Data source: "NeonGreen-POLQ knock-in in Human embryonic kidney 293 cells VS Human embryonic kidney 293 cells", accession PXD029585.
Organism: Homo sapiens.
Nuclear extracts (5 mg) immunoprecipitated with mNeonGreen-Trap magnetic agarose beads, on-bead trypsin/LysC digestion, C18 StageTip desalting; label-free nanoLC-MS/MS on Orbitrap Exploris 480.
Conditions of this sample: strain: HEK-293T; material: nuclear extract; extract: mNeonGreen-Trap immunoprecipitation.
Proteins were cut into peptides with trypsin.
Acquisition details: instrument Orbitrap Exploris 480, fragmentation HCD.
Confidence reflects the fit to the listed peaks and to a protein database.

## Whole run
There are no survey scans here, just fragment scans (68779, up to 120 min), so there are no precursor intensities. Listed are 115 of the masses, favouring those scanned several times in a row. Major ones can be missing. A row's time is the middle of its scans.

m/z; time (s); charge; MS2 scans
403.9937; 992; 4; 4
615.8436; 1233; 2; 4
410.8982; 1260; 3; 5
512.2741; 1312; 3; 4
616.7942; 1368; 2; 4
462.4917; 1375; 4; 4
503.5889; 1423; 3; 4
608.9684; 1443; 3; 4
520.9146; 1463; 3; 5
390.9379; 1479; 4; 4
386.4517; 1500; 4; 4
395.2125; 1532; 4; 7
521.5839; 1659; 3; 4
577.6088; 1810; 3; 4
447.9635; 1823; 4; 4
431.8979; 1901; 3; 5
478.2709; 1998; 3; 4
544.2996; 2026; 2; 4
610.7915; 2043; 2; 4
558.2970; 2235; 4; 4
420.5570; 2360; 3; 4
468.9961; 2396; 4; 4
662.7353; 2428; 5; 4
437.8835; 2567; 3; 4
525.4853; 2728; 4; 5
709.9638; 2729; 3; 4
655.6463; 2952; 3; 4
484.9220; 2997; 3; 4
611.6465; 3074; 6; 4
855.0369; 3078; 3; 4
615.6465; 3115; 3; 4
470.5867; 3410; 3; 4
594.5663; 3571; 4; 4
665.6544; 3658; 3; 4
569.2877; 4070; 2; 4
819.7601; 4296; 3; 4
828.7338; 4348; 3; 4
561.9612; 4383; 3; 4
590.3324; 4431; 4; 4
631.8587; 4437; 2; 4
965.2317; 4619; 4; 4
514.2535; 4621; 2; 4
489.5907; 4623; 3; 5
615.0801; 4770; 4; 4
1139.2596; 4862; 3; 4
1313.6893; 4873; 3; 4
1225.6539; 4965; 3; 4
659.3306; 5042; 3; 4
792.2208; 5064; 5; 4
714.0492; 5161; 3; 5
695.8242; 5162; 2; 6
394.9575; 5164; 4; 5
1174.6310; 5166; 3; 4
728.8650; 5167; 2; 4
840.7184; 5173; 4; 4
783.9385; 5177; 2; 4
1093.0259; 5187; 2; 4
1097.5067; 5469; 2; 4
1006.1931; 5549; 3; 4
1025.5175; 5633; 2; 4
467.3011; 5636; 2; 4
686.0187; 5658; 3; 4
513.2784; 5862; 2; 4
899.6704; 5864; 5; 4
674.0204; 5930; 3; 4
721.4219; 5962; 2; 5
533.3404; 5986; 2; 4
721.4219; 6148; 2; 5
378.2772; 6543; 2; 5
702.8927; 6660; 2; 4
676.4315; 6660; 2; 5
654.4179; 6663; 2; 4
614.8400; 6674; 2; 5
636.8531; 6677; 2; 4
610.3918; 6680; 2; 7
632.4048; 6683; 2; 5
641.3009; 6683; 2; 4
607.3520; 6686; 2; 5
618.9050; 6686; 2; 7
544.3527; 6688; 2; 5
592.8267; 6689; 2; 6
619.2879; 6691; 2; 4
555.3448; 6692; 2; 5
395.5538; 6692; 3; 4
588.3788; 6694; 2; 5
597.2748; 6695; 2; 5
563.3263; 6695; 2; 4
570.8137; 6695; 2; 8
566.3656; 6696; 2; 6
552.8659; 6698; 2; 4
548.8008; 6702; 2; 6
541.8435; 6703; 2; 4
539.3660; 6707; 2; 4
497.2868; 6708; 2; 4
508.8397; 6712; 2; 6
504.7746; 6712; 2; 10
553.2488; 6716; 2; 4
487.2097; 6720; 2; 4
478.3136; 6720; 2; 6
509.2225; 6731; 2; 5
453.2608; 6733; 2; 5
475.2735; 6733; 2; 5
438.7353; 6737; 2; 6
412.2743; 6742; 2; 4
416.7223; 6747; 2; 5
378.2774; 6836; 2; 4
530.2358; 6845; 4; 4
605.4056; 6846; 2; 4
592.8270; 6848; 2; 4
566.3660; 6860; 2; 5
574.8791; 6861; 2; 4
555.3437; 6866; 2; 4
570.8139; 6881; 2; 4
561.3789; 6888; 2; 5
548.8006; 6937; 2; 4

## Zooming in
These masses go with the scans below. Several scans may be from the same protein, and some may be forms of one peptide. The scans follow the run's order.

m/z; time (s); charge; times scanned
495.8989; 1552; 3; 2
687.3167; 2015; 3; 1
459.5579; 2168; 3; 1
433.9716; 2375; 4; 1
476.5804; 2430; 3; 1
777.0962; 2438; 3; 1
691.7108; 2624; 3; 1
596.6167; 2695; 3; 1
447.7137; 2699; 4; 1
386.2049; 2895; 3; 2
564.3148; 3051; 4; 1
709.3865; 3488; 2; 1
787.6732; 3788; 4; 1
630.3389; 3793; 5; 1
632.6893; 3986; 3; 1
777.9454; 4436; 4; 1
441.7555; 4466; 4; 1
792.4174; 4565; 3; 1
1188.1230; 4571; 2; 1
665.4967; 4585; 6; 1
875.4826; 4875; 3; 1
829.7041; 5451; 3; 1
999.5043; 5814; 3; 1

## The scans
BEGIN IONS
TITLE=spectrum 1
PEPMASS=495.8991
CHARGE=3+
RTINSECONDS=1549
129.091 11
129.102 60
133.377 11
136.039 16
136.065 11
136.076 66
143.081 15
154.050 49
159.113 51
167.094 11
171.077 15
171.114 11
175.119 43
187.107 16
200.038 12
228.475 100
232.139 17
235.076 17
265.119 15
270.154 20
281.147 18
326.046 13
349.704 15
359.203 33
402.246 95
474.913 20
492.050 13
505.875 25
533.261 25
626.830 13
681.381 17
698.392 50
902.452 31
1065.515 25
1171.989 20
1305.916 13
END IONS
Peptide call: SM(ox)SVYCTPNKPSR, very high
From: Sarcoplasmic/endoplasmic reticulum calcium ATPase 2 (ATP2A2, P16615)
Fragment assignments: 175.119 (y1) | 359.203 (y3) | 698.392 (y6) | 349.704 (y6^2) | 902.452 (y8) | 1065.515 (y9) | 533.261 (y9^2) | 235.076 (b2) | 171.077 (b2-CH4SO) | 136.076 (Imm-Y)

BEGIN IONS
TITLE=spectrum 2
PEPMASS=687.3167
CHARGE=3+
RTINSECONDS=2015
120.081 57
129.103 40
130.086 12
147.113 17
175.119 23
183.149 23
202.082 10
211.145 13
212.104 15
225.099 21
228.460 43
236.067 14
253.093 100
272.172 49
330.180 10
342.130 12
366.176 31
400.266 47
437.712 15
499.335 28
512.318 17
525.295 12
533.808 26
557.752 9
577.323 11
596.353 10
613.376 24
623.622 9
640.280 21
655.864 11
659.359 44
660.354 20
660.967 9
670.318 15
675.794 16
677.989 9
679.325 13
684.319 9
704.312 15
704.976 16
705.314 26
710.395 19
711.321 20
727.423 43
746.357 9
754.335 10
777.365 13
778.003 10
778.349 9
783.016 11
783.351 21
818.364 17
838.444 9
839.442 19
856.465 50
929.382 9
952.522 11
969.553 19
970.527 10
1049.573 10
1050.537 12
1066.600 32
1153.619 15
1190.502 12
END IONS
Peptide call: LRLEM(ox)PNEDQNENNEAK, high
From: Pseudouridylate synthase RPUSD4, mitochondrial (RPUSD4, Q96CM3)
Fragment assignments: 147.113 (y1) | 818.364 (y7) | 1190.502 (y10) | 512.318 (b4) | 659.359 (b5) | 330.180 (b5^2) | 129.103 (y1-H2O) | 130.086 (y1-NH3)

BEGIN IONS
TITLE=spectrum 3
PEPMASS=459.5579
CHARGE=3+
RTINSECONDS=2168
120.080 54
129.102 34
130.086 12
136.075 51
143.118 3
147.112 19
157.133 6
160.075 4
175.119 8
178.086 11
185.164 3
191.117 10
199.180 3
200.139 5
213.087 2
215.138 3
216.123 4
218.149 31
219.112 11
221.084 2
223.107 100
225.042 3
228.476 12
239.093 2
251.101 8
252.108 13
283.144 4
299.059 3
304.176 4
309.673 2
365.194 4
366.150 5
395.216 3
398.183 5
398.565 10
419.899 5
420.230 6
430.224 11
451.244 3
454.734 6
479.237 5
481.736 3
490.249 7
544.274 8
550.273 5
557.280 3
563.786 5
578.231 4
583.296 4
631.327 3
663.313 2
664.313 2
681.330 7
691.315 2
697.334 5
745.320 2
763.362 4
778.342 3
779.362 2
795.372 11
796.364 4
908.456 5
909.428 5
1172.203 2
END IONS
Peptide call: SYFAINHNPDAK, very high
From: LIM/homeobox protein Lhx2 (LHX2, P50458) (or a close relative)
Fragment assignments: 147.112 (y1) | 218.149 (y2) | 430.224 (y4) | 544.274 (y5) | 681.330 (y6) | 795.372 (y7) | 908.456 (y8) | 454.734 (y8^2) | 490.249 (y9^2) | 563.786 (y10^2) | 251.101 (b2) | 129.102 (y1-H2O) | 130.086 (y1-NH3) | 200.139 (y2-H2O) | 663.313 (y6-H2O) | 778.342 (y7-NH3) | 481.736 (y9-NH3^2) | 223.107 (a2) | 191.117 (int FA-CO) | 213.087 (int PD) | 219.112 (int FA) | 252.108 (int NH) | 365.194 (int INH) | 366.150 (int NHN) | 479.237 (int INHN) | 120.080 (Imm-F) | 136.075 (Imm-Y)

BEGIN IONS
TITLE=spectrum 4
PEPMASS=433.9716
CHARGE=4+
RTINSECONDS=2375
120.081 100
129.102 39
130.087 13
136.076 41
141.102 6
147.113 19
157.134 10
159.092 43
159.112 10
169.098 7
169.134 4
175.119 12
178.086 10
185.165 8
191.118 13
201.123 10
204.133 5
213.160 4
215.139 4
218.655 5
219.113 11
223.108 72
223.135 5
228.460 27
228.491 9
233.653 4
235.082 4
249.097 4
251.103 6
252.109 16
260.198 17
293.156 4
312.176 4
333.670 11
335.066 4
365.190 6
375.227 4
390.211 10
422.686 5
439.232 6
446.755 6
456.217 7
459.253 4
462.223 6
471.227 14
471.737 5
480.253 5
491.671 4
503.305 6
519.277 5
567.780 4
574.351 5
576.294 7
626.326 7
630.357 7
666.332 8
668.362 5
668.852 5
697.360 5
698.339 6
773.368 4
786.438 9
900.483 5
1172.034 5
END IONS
Compared with scan 3, this peptide measures about 356.21 Da heavier. Recurring here: scan 3's b2 and y1. Shifted by that mass, divided by the ion's charge: that scan's y2 to 574.351 (y5 here), y4 to 786.438 (y7 here), y5 to 900.483 (y8 here), y9^2 to 668.362 (y12^2 here).
Peptide call: SYFAINHNPDAKDLK, very high
From: LIM/homeobox protein Lhx2 (LHX2, P50458) (or a close relative)
Fragment assignments: 147.113 (y1) | 260.198 (y2) | 375.227 (y3) | 574.351 (y5) | 786.438 (y7) | 900.483 (y8) | 519.277 (y9^2) | 576.294 (y10^2) | 668.362 (y12^2) | 251.103 (b2) | 129.102 (y1-H2O) | 130.087 (y1-NH3) | 567.780 (y10-NH3^2) | 223.108 (a2) | 191.118 (int FA-CO) | 219.113 (int FA) | 252.109 (int NH) | 120.081 (Imm-F) | 136.076 (Imm-Y)

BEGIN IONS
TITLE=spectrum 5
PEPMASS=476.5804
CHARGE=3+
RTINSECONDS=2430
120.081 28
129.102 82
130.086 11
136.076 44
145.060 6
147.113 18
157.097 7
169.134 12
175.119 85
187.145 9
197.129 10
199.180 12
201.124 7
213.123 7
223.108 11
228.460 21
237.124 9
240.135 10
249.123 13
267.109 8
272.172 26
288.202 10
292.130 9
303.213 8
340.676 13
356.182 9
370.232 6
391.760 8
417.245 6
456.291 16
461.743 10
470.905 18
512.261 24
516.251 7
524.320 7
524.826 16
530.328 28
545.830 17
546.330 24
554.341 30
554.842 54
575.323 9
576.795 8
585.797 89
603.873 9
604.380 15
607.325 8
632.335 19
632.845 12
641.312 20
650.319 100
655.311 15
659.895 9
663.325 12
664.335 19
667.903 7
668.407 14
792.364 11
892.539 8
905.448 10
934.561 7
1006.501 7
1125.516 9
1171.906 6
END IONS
Peptide call: KEFTLEFSRDR, very high
From: Sarcoplasmic/endoplasmic reticulum calcium ATPase 2 (ATP2A2, P16615) (or a close relative)
Fragment assignments: 175.119 (y1) | 340.676 (y5^2) | 461.743 (y7^2) | 512.261 (y8^2) | 585.797 (y9^2) | 650.319 (y10^2) | 516.251 (y4-NH3) | 663.325 (y5-NH3) | 792.364 (y6-NH3) | 905.448 (y7-NH3) | 1006.501 (y8-NH3) | 576.795 (y9-H2O^2) | 641.312 (y10-H2O^2) | 240.135 (b2-H2O) | 470.905 (precursor-NH3^3) | 120.081 (Imm-F)

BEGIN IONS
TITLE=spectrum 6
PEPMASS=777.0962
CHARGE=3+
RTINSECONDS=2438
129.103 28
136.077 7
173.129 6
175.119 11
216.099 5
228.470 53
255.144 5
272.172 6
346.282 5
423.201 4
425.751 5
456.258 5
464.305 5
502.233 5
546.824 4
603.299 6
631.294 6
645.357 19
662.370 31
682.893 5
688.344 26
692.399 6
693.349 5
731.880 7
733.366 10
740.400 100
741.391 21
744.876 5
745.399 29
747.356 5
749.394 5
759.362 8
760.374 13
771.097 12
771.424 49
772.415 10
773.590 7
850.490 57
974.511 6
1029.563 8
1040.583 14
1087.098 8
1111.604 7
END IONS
Peptide call: RGLELLAASEAPRDPPGQAKPR, high
From: Active regulator of SIRT1 (RPS19BP1, Q86WX3)
Fragment assignments: 175.119 (y1) | 272.172 (y2) | 850.490 (y8) | 425.751 (y8^2) | 645.357 (y12^2) | 1087.098 (y21^2) | 456.258 (b4) | 1040.583 (b10) | 1111.604 (b11) | 682.893 (b13^2) | 740.400 (b14^2) | 1029.563 (b20^2) | 255.144 (y2-NH3) | 744.876 (y14-NH3^2) | 731.880 (b14-NH3^2) | 771.097 (precursor-H2O^3) | 771.424 (precursor-NH3^3)

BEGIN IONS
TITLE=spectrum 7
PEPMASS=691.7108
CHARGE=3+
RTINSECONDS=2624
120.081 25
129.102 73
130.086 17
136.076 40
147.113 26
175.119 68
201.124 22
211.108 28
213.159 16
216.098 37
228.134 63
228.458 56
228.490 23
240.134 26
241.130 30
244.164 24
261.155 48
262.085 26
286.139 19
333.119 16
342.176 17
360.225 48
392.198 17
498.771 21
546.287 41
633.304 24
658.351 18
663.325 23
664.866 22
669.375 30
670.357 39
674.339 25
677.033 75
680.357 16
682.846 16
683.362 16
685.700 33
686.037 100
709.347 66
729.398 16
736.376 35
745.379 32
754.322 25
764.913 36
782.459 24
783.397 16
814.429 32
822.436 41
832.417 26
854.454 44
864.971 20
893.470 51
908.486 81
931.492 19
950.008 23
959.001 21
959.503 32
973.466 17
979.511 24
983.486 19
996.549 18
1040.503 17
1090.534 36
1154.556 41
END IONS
Peptide call: TRSTVAESVSQQILRQNR, high
From: Active regulator of SIRT1 (RPS19BP1, Q86WX3)
Fragment assignments: 175.119 (y1) | 664.866 (y11^2) | 729.398 (y12^2) | 764.913 (y13^2) | 864.971 (y15^2) | 908.486 (y16^2) | 745.379 (b7) | 832.417 (b8) | 931.492 (b9) | 950.008 (b17^2) | 669.375 (y5-NH3) | 782.459 (y6-NH3) | 241.130 (b2-NH3) | 685.700 (precursor-H2O^3) | 686.037 (precursor-NH3^3)
Likely also present: VQNM(ox)ALYADVGGK/2 at m/z 691.34, with 147.113 (y1) | 228.134 (b2) | 261.155 (y3) | 342.176 (b3) | 360.225 (y4) | 546.287 (y6) | 709.347 (y7) | 822.436 (y8) | 893.470 (y9) | 1040.503 (y10) | 1154.556 (y11)

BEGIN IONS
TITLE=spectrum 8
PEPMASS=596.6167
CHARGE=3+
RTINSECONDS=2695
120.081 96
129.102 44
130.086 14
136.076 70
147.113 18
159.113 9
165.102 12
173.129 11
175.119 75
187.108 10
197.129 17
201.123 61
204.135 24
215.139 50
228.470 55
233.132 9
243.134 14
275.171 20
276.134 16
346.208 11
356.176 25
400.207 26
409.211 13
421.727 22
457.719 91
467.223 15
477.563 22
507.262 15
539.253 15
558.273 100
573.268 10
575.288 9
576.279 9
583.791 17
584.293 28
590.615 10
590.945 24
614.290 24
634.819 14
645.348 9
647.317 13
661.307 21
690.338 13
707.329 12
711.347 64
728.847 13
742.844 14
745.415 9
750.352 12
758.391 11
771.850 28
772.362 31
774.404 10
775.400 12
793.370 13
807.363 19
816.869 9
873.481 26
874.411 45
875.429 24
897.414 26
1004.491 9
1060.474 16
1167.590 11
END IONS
Peptide call: DLERERDYPFYER, very high
From: RNA-binding protein 15 (RBM15, Q96T37)
Fragment assignments: 175.119 (y1) | 467.223 (y3) | 614.290 (y4) | 711.347 (y5) | 356.176 (y5^2) | 874.411 (y6) | 573.268 (y8^2) | 477.563 (y10^3) | 558.273 (y12^3) | 400.207 (b6^2) | 457.719 (b7^2) | 539.253 (b8^2) | 661.307 (b10^2) | 742.844 (b11^2) | 807.363 (b12^2) | 707.329 (y10-NH3^2) | 771.850 (y11-NH3^2) | 897.414 (b7-NH3) | 1060.474 (b8-NH3) | 201.123 (a2) | 590.615 (precursor-H2O^3) | 590.945 (precursor-NH3^3) | 215.139 (int LE-CO) | 243.134 (int LE) | 120.081 (Imm-F) | 136.076 (Imm-Y)

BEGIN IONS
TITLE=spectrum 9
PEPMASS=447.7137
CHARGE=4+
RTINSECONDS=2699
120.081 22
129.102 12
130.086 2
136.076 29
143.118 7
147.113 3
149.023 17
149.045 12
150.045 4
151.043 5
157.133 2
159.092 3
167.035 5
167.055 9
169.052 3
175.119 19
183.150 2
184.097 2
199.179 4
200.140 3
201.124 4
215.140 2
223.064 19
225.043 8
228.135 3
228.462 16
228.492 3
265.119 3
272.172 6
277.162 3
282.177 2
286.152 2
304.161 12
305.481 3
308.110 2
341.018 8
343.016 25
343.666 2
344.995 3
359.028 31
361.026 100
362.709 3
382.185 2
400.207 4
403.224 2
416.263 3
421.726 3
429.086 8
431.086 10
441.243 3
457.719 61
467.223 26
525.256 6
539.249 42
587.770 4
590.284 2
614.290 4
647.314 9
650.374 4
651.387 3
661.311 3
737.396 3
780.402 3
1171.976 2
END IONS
The same neutral mass as scan 8, in a different charge state and at about the same time. Shared peaks include scan 8's b6^2, b7^2, b8^2, b10^2, y1, y3 and y4.
Peptide call: DLERERDYPFYER, very high
From: RNA-binding protein 15 (RBM15, Q96T37)
Fragment assignments: 175.119 (y1) | 304.161 (y2) | 467.223 (y3) | 614.290 (y4) | 400.207 (b6^2) | 457.719 (b7^2) | 305.481 (b7^3) | 539.249 (b8^2) | 587.770 (b9^2) | 661.311 (b10^2) | 286.152 (y2-H2O) | 201.124 (a2) | 120.081 (Imm-F) | 136.076 (Imm-Y)

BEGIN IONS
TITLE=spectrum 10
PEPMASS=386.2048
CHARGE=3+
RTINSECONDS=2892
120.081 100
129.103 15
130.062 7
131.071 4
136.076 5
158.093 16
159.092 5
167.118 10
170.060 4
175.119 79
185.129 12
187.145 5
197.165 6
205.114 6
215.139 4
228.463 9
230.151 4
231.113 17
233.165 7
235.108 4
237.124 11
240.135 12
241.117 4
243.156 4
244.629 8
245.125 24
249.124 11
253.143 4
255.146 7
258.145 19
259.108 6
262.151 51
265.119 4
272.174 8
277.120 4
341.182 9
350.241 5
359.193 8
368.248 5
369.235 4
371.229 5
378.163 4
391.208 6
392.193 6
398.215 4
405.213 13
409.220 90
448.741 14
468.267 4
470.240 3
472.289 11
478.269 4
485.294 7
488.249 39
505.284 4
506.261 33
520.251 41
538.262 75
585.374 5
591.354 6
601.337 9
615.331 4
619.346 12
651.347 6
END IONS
Peptide call: KEFTLEFSR, very high
From: Sarcoplasmic/endoplasmic reticulum calcium ATPase 2 (ATP2A2, P16615) (or a close relative)
Fragment assignments: 175.119 (y1) | 262.151 (y2) | 409.220 (y3) | 205.114 (y3^2) | 538.262 (y4) | 651.347 (y5) | 258.145 (b2) | 405.213 (b3) | 506.261 (b4) | 619.346 (b5) | 158.093 (y1-NH3) | 245.125 (y2-NH3) | 391.208 (y3-H2O) | 392.193 (y3-NH3) | 520.251 (y4-H2O) | 240.135 (b2-H2O) | 241.117 (b2-NH3) | 488.249 (b4-H2O) | 244.629 (b4-H2O^2) | 601.337 (b5-H2O) | 230.151 (a2) | 478.269 (a4) | 591.354 (a5) | 187.145 (int TL-CO) | 215.139 (int TL) | 231.113 (int FT-H2O) | 235.108 (int FS) | 249.124 (int FT) | 259.108 (int EF-H2O) | 277.120 (int EF) | 120.081 (Imm-F)

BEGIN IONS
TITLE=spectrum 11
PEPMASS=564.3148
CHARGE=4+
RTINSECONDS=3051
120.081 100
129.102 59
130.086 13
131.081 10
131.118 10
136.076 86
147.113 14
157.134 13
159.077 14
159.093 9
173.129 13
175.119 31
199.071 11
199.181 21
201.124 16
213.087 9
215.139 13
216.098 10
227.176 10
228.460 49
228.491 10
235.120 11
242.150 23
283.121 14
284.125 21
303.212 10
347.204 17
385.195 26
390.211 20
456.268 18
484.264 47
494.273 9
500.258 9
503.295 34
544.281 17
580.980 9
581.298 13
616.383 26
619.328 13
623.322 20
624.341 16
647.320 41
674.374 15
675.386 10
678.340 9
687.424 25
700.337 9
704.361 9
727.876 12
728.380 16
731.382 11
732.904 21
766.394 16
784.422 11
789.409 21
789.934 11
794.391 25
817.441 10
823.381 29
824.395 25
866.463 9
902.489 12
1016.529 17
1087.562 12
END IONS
Peptide call: KSLETEHKALTSEIALLQSR, high
From: Dolichyl-diphosphooligosaccharide--protein glycosyltransferase subunit 1 (RPN1, P04843)
Fragment assignments: 175.119 (y1) | 390.211 (y3) | 503.295 (y4) | 616.383 (y5) | 687.424 (y6) | 727.876 (b13^2) | 784.422 (b14^2) | 456.268 (y8-H2O^2) | 728.380 (b13^2+i)

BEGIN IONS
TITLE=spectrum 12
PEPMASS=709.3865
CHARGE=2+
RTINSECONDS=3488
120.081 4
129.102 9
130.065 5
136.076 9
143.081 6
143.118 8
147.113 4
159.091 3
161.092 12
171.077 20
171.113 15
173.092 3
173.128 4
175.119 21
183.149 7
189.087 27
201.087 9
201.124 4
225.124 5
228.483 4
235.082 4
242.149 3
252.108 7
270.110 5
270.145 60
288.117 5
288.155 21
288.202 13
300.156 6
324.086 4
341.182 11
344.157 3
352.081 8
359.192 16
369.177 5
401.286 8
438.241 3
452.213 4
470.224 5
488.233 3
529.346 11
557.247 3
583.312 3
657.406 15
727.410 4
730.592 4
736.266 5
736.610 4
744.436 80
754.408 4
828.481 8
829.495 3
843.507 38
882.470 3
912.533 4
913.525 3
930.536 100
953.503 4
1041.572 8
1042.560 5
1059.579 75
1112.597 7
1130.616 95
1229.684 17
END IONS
Peptide call: STVAESVSQQILR, very high
From: Active regulator of SIRT1 (RPS19BP1, Q86WX3)
Fragment assignments: 175.119 (y1) | 288.202 (y2) | 401.286 (y3) | 529.346 (y4) | 657.406 (y5) | 744.436 (y6) | 843.507 (y7) | 930.536 (y8) | 1059.579 (y9) | 1130.616 (y10) | 1229.684 (y11) | 189.087 (b2) | 288.155 (b3) | 359.192 (b4) | 488.233 (b5) | 727.410 (y6-NH3) | 912.533 (y8-H2O) | 1041.572 (y9-H2O) | 1042.560 (y9-NH3) | 1112.597 (y10-H2O) | 171.077 (b2-H2O) | 270.145 (b3-H2O) | 341.182 (b4-H2O) | 470.224 (b5-H2O) | 161.092 (a2) | 143.118 (int VA-CO) | 171.113 (int VA) | 173.092 (int AE-CO) | 173.128 (int TV-CO) | 201.087 (int AE) | 201.124 (int TV) | 242.149 (int QI) | 270.110 (int AES-H2O) | 288.117 (int AES) | 300.156 (int VAE) | 344.157 (int SQQ)

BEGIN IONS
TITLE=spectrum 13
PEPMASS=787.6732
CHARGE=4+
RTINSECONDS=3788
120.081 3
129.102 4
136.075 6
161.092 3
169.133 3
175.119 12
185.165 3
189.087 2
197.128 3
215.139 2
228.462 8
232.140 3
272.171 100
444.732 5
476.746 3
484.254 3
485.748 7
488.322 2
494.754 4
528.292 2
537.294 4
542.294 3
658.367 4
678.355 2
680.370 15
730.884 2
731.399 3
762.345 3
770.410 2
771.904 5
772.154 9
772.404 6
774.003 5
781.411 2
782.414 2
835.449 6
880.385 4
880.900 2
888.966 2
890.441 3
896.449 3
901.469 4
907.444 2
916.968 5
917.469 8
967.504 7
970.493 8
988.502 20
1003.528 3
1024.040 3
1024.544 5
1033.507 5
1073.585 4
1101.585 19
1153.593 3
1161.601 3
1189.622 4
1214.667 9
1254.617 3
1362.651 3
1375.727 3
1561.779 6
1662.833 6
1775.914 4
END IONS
Peptide call: STTLRVDQSILTGESVSVIKHTDPVPDPR, very high
From: Sarcoplasmic/endoplasmic reticulum calcium ATPase 2 (ATP2A2, P16615)
Fragment assignments: 175.119 (y1) | 272.171 (y2) | 484.254 (y4) | 680.370 (y6) | 896.449 (y8) | 1033.507 (y9) | 1161.601 (y10) | 730.884 (y13^2) | 1775.914 (y16) | 916.968 (y17^2) | 967.504 (y18^2) | 1024.040 (y19^2) | 189.087 (b2) | 901.469 (b8) | 988.502 (b9) | 494.754 (b9^2) | 1101.585 (b10) | 1214.667 (b11) | 658.367 (b12^2) | 771.904 (y14-NH3^2) | 542.294 (b5-NH3) | 970.493 (b9-H2O) | 485.748 (b9-H2O^2) | 678.355 (b13-NH3^2) | 835.449 (b16-H2O^2) | 161.092 (a2) | 1073.585 (a10) | 169.133 (int PV-CO) | 197.128 (int PV) | 215.139 (int TL) | 772.404 (y14-NH3^2+i) | 917.469 (y17^2+i) | 1024.544 (y19^2+i)

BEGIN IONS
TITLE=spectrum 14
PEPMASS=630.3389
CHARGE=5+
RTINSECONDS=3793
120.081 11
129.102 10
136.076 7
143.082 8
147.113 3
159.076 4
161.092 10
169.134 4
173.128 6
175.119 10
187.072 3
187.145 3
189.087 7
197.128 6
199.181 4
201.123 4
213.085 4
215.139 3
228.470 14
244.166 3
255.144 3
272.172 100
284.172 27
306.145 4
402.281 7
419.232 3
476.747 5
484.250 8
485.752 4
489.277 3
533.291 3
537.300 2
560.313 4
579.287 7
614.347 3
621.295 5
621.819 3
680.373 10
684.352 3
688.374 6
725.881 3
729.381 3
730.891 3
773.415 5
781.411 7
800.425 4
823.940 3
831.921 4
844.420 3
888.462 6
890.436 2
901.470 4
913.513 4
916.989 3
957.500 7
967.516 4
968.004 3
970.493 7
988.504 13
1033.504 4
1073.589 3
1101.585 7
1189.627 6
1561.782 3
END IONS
Same neutral mass as scan 13, at another charge and at about the same time. Shared peaks include scan 13's y1, y2, y4, y6, y9, y13^2, y17^2 and y18^2.
Peptide call: STTLRVDQSILTGESVSVIKHTDPVPDPR, very high
From: Sarcoplasmic/endoplasmic reticulum calcium ATPase 2 (ATP2A2, P16615)
Fragment assignments: 175.119 (y1) | 272.172 (y2) | 484.250 (y4) | 680.373 (y6) | 1033.504 (y9) | 730.891 (y13^2) | 823.940 (y15^2) | 888.462 (y16^2) | 916.989 (y17^2) | 967.516 (y18^2) | 189.087 (b2) | 773.415 (b7) | 901.470 (b8) | 988.504 (b9) | 1101.585 (b10) | 255.144 (y2-NH3) | 970.493 (b9-H2O) | 485.752 (b9-H2O^2) | 161.092 (a2) | 1073.589 (a10) | 159.076 (int TG) | 169.134 (int PV-CO) | 173.128 (int SI-CO) | 187.072 (int GE) | 187.145 (int TL-CO) | 197.128 (int PV) | 201.123 (int SI) | 213.085 (int DP) | 215.139 (int TL)

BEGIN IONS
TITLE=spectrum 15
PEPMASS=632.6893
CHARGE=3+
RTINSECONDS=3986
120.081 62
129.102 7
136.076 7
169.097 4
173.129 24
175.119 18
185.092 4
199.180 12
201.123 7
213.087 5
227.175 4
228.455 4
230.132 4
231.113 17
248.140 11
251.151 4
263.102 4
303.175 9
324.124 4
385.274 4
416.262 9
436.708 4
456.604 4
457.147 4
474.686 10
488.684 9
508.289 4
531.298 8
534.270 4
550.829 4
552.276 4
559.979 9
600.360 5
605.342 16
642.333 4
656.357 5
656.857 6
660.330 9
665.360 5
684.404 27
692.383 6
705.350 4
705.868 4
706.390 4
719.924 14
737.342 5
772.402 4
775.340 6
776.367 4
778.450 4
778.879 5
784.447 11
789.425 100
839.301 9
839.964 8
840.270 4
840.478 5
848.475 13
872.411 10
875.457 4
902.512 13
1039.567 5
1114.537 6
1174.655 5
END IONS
Peptide call: SIQEAPAVSEDLVIRLR, very high
From: Isoform 2 of Torsin-1A-interacting protein 1 (TOR1AIP1, Q5JTV8-2)
Fragment assignments: 175.119 (y1) | 385.274 (y6^2) | 550.829 (y9^2) | 600.360 (y10^2) | 684.404 (y12^2) | 719.924 (y13^2) | 784.447 (y14^2) | 848.475 (y15^2) | 201.123 (b2) | 839.964 (y15-NH3^2) | 173.129 (a2)
Likely also present: LLTAHELPLDAHVLEPDEDLQR/4 at m/z 631.83, with 227.175 (b2) | 303.175 (y2) | 416.262 (y3) | 660.330 (y5) | 665.360 (b6) | 778.450 (b7) | 872.411 (y7) | 1114.537 (y9) | 1174.655 (b11)

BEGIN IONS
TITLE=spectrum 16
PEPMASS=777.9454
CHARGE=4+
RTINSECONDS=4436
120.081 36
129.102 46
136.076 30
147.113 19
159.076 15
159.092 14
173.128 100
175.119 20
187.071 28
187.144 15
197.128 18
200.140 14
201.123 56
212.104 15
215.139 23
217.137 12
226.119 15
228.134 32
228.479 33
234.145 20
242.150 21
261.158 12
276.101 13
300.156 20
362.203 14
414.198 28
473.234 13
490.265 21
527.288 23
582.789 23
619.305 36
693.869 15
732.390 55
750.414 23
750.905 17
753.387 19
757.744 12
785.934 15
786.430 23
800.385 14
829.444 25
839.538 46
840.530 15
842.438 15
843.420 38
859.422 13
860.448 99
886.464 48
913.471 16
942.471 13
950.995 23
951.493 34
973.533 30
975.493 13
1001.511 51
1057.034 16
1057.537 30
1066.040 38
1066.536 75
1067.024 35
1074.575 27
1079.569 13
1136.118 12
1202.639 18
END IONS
Peptide call: IEASRNELHNLLDKPQLQGIPVLVLGNK, high
From: ADP-ribosylation factor-like protein 8B (ARL8B, Q9NVJ2)
Fragment assignments: 147.113 (y1) | 261.158 (y2) | 839.538 (y8) | 800.385 (b7) | 913.471 (b8) | 582.789 (b10^2) | 753.387 (b13^2) | 129.102 (y1-H2O) | 215.139 (a2)
Likely also present: DALNLAQM(ox)QEQTLQLEQQSK/3 at m/z 778.05, with 187.071 (b2) | 234.145 (y2) | 300.156 (b3) | 362.203 (y3) | 414.198 (b4) | 619.305 (y5) | 732.390 (y6) | 860.448 (y7) | 973.533 (y8) | 1074.575 (y9) | 1202.639 (y10)

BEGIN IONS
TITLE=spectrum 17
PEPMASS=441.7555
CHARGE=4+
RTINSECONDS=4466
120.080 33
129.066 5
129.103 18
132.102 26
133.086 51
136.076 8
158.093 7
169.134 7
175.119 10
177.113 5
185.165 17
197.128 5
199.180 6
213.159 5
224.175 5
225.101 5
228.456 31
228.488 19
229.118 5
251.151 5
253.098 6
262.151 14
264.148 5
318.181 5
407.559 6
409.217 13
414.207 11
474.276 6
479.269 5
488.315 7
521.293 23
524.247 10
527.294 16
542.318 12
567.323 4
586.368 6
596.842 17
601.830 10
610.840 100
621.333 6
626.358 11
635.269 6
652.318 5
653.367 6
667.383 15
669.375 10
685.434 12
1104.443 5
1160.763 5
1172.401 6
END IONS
Peptide call: RQELVTKIDHILDAL, very high
From: Dolichyl-diphosphooligosaccharide--protein glycosyltransferase subunit 1 (RPN1, P04843)
Fragment assignments: 132.102 (y1) | 414.207 (b3) | 527.294 (b4) | 264.148 (b4^2) | 626.358 (b5) | 542.318 (b9^2) | 610.840 (b10^2) | 407.559 (b10^3) | 667.383 (b11^2) | 521.293 (b13^3) | 601.830 (b10-H2O^2)

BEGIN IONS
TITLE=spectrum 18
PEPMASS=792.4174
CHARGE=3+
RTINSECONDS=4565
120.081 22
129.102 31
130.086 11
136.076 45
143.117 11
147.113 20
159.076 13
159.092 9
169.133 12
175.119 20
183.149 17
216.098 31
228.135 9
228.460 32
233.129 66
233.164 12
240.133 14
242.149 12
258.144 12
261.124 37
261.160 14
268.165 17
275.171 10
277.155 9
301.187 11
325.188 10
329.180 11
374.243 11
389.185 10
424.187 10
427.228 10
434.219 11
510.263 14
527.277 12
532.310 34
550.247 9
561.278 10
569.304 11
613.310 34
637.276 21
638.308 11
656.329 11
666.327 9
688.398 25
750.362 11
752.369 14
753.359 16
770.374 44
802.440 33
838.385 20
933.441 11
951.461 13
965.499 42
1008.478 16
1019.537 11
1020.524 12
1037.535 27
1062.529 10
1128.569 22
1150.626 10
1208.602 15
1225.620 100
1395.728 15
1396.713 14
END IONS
Peptide call: SAGLGAAGANPLGLPYYNGVGTVQK, very high
From: LIM/homeobox protein Lhx2 (LHX2, P50458)
Fragment assignments: 147.113 (y1) | 275.171 (y2) | 374.243 (y3) | 532.310 (y5) | 688.398 (y7) | 802.440 (y8) | 965.499 (y9) | 1128.569 (y10) | 1225.620 (y11) | 613.310 (y11^2) | 1395.728 (y13) | 159.076 (b2) | 216.098 (b3) | 329.180 (b4) | 656.329 (b9) | 770.374 (b10) | 1037.535 (b13) | 1150.626 (b14) | 129.102 (y1-H2O) | 130.086 (y1-NH3) | 258.144 (y2-NH3) | 1208.602 (y11-NH3) | 510.263 (b7-H2O) | 752.369 (b10-H2O) | 753.359 (b10-NH3) | 1019.537 (b13-H2O) | 301.187 (a4) | 228.135 (int VQ) | 233.129 (int PY-CO) | 242.149 (int AGL) | 261.124 (int PY) | 268.165 (int PLG) | 325.188 (int NPL) | 424.187 (int PYY) | 136.076 (Imm-Y)

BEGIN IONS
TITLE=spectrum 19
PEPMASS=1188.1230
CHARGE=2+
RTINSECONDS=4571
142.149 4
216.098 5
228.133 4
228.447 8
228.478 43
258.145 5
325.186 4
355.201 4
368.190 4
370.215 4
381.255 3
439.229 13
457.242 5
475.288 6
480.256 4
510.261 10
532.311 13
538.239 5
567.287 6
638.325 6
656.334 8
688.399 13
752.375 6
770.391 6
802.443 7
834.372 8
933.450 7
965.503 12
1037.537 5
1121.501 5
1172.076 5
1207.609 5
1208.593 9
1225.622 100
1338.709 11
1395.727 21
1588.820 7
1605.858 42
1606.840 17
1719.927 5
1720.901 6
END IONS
The same neutral mass as scan 18, in a different charge state and at about the same time. Recurring here: that scan's b9, b13, y5, y7, y8, y9, y11 and y13.
Peptide call: SAGLGAAGANPLGLPYYNGVGTVQK, very high
From: LIM/homeobox protein Lhx2 (LHX2, P50458)
Fragment assignments: 475.288 (y4) | 532.311 (y5) | 688.399 (y7) | 802.443 (y8) | 965.503 (y9) | 1225.622 (y11) | 1338.709 (y12) | 1395.727 (y13) | 1605.858 (y15) | 1719.927 (y16) | 216.098 (b3) | 457.242 (b6) | 656.334 (b9) | 1037.537 (b13) | 258.145 (y2-NH3) | 1207.609 (y11-H2O) | 1208.593 (y11-NH3) | 1588.820 (y15-NH3) | 368.190 (b5-H2O) | 439.229 (b6-H2O) | 510.261 (b7-H2O) | 567.287 (b8-H2O) | 638.325 (b9-H2O) | 752.375 (b10-H2O) | 228.133 (int VQ) | 325.186 (int NPL)

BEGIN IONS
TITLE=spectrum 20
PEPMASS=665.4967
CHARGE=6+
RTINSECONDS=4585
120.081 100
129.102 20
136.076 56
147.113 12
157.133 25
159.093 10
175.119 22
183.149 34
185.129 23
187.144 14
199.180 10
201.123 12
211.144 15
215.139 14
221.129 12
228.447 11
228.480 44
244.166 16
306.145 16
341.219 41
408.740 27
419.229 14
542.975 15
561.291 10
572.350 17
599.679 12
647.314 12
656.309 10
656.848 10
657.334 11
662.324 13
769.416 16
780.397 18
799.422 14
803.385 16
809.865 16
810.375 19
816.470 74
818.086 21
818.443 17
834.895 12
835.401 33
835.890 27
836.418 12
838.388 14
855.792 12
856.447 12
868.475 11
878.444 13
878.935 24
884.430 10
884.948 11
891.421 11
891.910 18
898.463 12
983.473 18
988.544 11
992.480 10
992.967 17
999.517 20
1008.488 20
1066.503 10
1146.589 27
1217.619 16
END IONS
Peptide call: VDFADTEHRYQQQYLQPLPLTHYELVTDAFGHR, low
From: RNA-binding protein 15 (RBM15, Q96T37), if the peptide is right
Fragment assignments: 175.119 (y1) | 803.385 (y7) | 878.444 (y15^2) | 809.865 (b13^2) | 884.430 (y8-H2O) | 120.081 (Imm-F) | 136.076 (Imm-Y)

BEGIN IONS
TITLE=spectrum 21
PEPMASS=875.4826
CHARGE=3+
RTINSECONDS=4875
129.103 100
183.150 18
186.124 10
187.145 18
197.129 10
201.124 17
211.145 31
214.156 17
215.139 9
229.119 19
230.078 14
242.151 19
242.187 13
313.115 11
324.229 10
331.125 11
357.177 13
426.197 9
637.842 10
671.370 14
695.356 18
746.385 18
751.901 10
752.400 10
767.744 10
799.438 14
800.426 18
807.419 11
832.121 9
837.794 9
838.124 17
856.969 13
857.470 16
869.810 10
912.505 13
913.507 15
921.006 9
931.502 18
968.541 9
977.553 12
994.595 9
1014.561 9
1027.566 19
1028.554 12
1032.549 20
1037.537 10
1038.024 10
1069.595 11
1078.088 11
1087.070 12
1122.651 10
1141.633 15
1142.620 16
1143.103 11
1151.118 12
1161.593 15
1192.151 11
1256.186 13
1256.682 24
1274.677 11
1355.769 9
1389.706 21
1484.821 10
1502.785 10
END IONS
Peptide call: LQVKVTQLDPKEEEVSLQGINTR, high
From: Actin-binding protein WASF2 (WASF2, Q9Y6W5)
Fragment assignments: 1502.785 (y13) | 751.901 (y13^2) | 800.426 (y14^2) | 1142.620 (y20^2) | 1192.151 (y21^2) | 1256.186 (y22^2) | 837.794 (y22^3) | 242.151 (b2) | 1122.651 (b10) | 912.505 (b16^2) | 214.156 (a2) | 869.810 (precursor-NH3^3) | 752.400 (y13^2+i) | 838.124 (y22^3+i) | 1256.682 (y22^2+i)

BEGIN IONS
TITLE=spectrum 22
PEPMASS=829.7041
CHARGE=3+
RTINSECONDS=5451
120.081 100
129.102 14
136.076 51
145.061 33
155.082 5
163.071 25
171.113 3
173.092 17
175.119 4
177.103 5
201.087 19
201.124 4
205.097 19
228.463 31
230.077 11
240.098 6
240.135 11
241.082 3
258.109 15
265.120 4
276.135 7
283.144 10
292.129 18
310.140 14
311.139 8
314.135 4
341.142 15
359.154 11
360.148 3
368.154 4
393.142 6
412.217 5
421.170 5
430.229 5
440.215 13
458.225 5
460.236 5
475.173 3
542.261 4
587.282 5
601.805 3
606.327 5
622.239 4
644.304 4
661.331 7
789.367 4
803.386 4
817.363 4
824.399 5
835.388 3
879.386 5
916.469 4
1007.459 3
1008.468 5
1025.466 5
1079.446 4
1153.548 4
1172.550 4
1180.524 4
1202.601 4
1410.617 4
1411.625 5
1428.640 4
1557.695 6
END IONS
Peptide call: AEGTVFTEEDFQKFQQEYFGS, high
From: Active regulator of SIRT1 (RPS19BP1, Q86WX3)
Fragment assignments: 163.071 (y2) | 310.140 (y3) | 201.087 (b2) | 258.109 (b3) | 359.154 (b4) | 458.225 (b5) | 835.388 (b8) | 1079.446 (b10) | 145.061 (y2-H2O) | 292.129 (y3-H2O) | 240.098 (b3-H2O) | 341.142 (b4-H2O) | 440.215 (b5-H2O) | 587.282 (b6-H2O) | 173.092 (a2) | 430.229 (a5) | 177.103 (int FG-CO) | 201.124 (int TV) | 205.097 (int FG) | 276.135 (int FQ) | 283.144 (int YF-CO) | 311.139 (int YF) | 421.170 (int QEY) | 120.081 (Imm-F) | 136.076 (Imm-Y)

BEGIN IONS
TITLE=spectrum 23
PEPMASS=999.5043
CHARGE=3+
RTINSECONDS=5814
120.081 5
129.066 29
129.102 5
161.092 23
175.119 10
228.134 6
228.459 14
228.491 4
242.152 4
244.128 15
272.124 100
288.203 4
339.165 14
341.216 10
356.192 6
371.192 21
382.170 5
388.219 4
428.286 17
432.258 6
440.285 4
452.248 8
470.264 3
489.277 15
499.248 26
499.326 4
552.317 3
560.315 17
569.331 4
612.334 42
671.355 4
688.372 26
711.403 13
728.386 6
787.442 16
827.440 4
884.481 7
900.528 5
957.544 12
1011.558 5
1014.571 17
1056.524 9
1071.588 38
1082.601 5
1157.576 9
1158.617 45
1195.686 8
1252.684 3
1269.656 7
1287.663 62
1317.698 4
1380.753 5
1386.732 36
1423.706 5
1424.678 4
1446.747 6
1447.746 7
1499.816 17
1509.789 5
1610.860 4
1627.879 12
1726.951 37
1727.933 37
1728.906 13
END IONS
Peptide call: SKIVEFLQSFDEITAMTGDGVNDAPALK, high
From: Sarcoplasmic/endoplasmic reticulum calcium ATPase 2 (ATP2A2, P16615)
Fragment assignments: 499.326 (y5) | 728.386 (y7) | 884.481 (y9) | 1056.524 (y11) | 1157.576 (y12) | 428.286 (b4) | 1423.706 (b12) | 129.102 (y1-H2O) | 120.081 (Imm-F)

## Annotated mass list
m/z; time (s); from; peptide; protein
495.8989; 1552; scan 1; SM(ox)SVYCTPNKPSR; ATP2A2
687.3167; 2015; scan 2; LRLEM(ox)PNEDQNENNEAK; RPUSD4
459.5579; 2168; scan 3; SYFAINHNPDAK; LHX2 (or a close relative)
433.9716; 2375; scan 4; SYFAINHNPDAKDLK; LHX2 (or a close relative)
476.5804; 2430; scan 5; KEFTLEFSRDR; ATP2A2 (or a close relative)
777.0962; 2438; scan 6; RGLELLAASEAPRDPPGQAKPR; RPS19BP1
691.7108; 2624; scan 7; TRSTVAESVSQQILRQNR; RPS19BP1
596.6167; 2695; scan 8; DLERERDYPFYER; RBM15
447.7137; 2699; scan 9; DLERERDYPFYER; RBM15
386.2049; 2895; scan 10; KEFTLEFSR; ATP2A2 (or a close relative)
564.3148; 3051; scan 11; KSLETEHKALTSEIALLQSR; RPN1
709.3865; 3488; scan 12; STVAESVSQQILR; RPS19BP1
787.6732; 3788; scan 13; STTLRVDQSILTGESVSVIKHTDPVPDPR; ATP2A2
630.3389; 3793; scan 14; STTLRVDQSILTGESVSVIKHTDPVPDPR; ATP2A2
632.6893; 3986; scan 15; SIQEAPAVSEDLVIRLR; TOR1AIP1
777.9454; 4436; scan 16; IEASRNELHNLLDKPQLQGIPVLVLGNK; ARL8B
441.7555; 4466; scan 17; RQELVTKIDHILDAL; RPN1
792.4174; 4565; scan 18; SAGLGAAGANPLGLPYYNGVGTVQK; LHX2
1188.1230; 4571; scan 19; SAGLGAAGANPLGLPYYNGVGTVQK; LHX2
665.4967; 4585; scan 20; VDFADTEHRYQQQYLQPLPLTHYELVTDAFGHR (uncertain); RBM15, if the peptide is right
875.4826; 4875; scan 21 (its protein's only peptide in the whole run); LQVKVTQLDPKEEEVSLQGINTR; WASF2 (rests on one peptide)
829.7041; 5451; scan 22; AEGTVFTEEDFQKFQQEYFGS; RPS19BP1
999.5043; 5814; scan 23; SKIVEFLQSFDEITAMTGDGVNDAPALK; ATP2A2

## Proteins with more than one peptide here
- Scans 1, 5, 10, 13, 14 and 23: 5 peptides of Sarcoplasmic/endoplasmic reticulum calcium ATPase 2 (ATP2A2, P16615). These scans cover residues 170-198, 481-491, 493-505 and 684-711 of its 1042 residues. 2 of the peptides could also come from a close relative.
- Scans 3, 4, 18 and 19: 3 peptides of LIM/homeobox protein Lhx2 (LHX2, P50458). These scans cover residues 198-222 and 283-297 of its 406 residues. 2 of the peptides could also come from a close relative.
- Scans 6, 7, 12 and 22: 4 peptides of Active regulator of SIRT1 (RPS19BP1, Q86WX3). These scans cover residues 8-29, 82-99 and 116-136 of its 136 residues.
- Scans 11 and 17: 2 peptides of Dolichyl-diphosphooligosaccharide--protein glycosyltransferase subunit 1 (RPN1, P04843). These scans cover residues 517-536 and 593-607 of its 607 residues.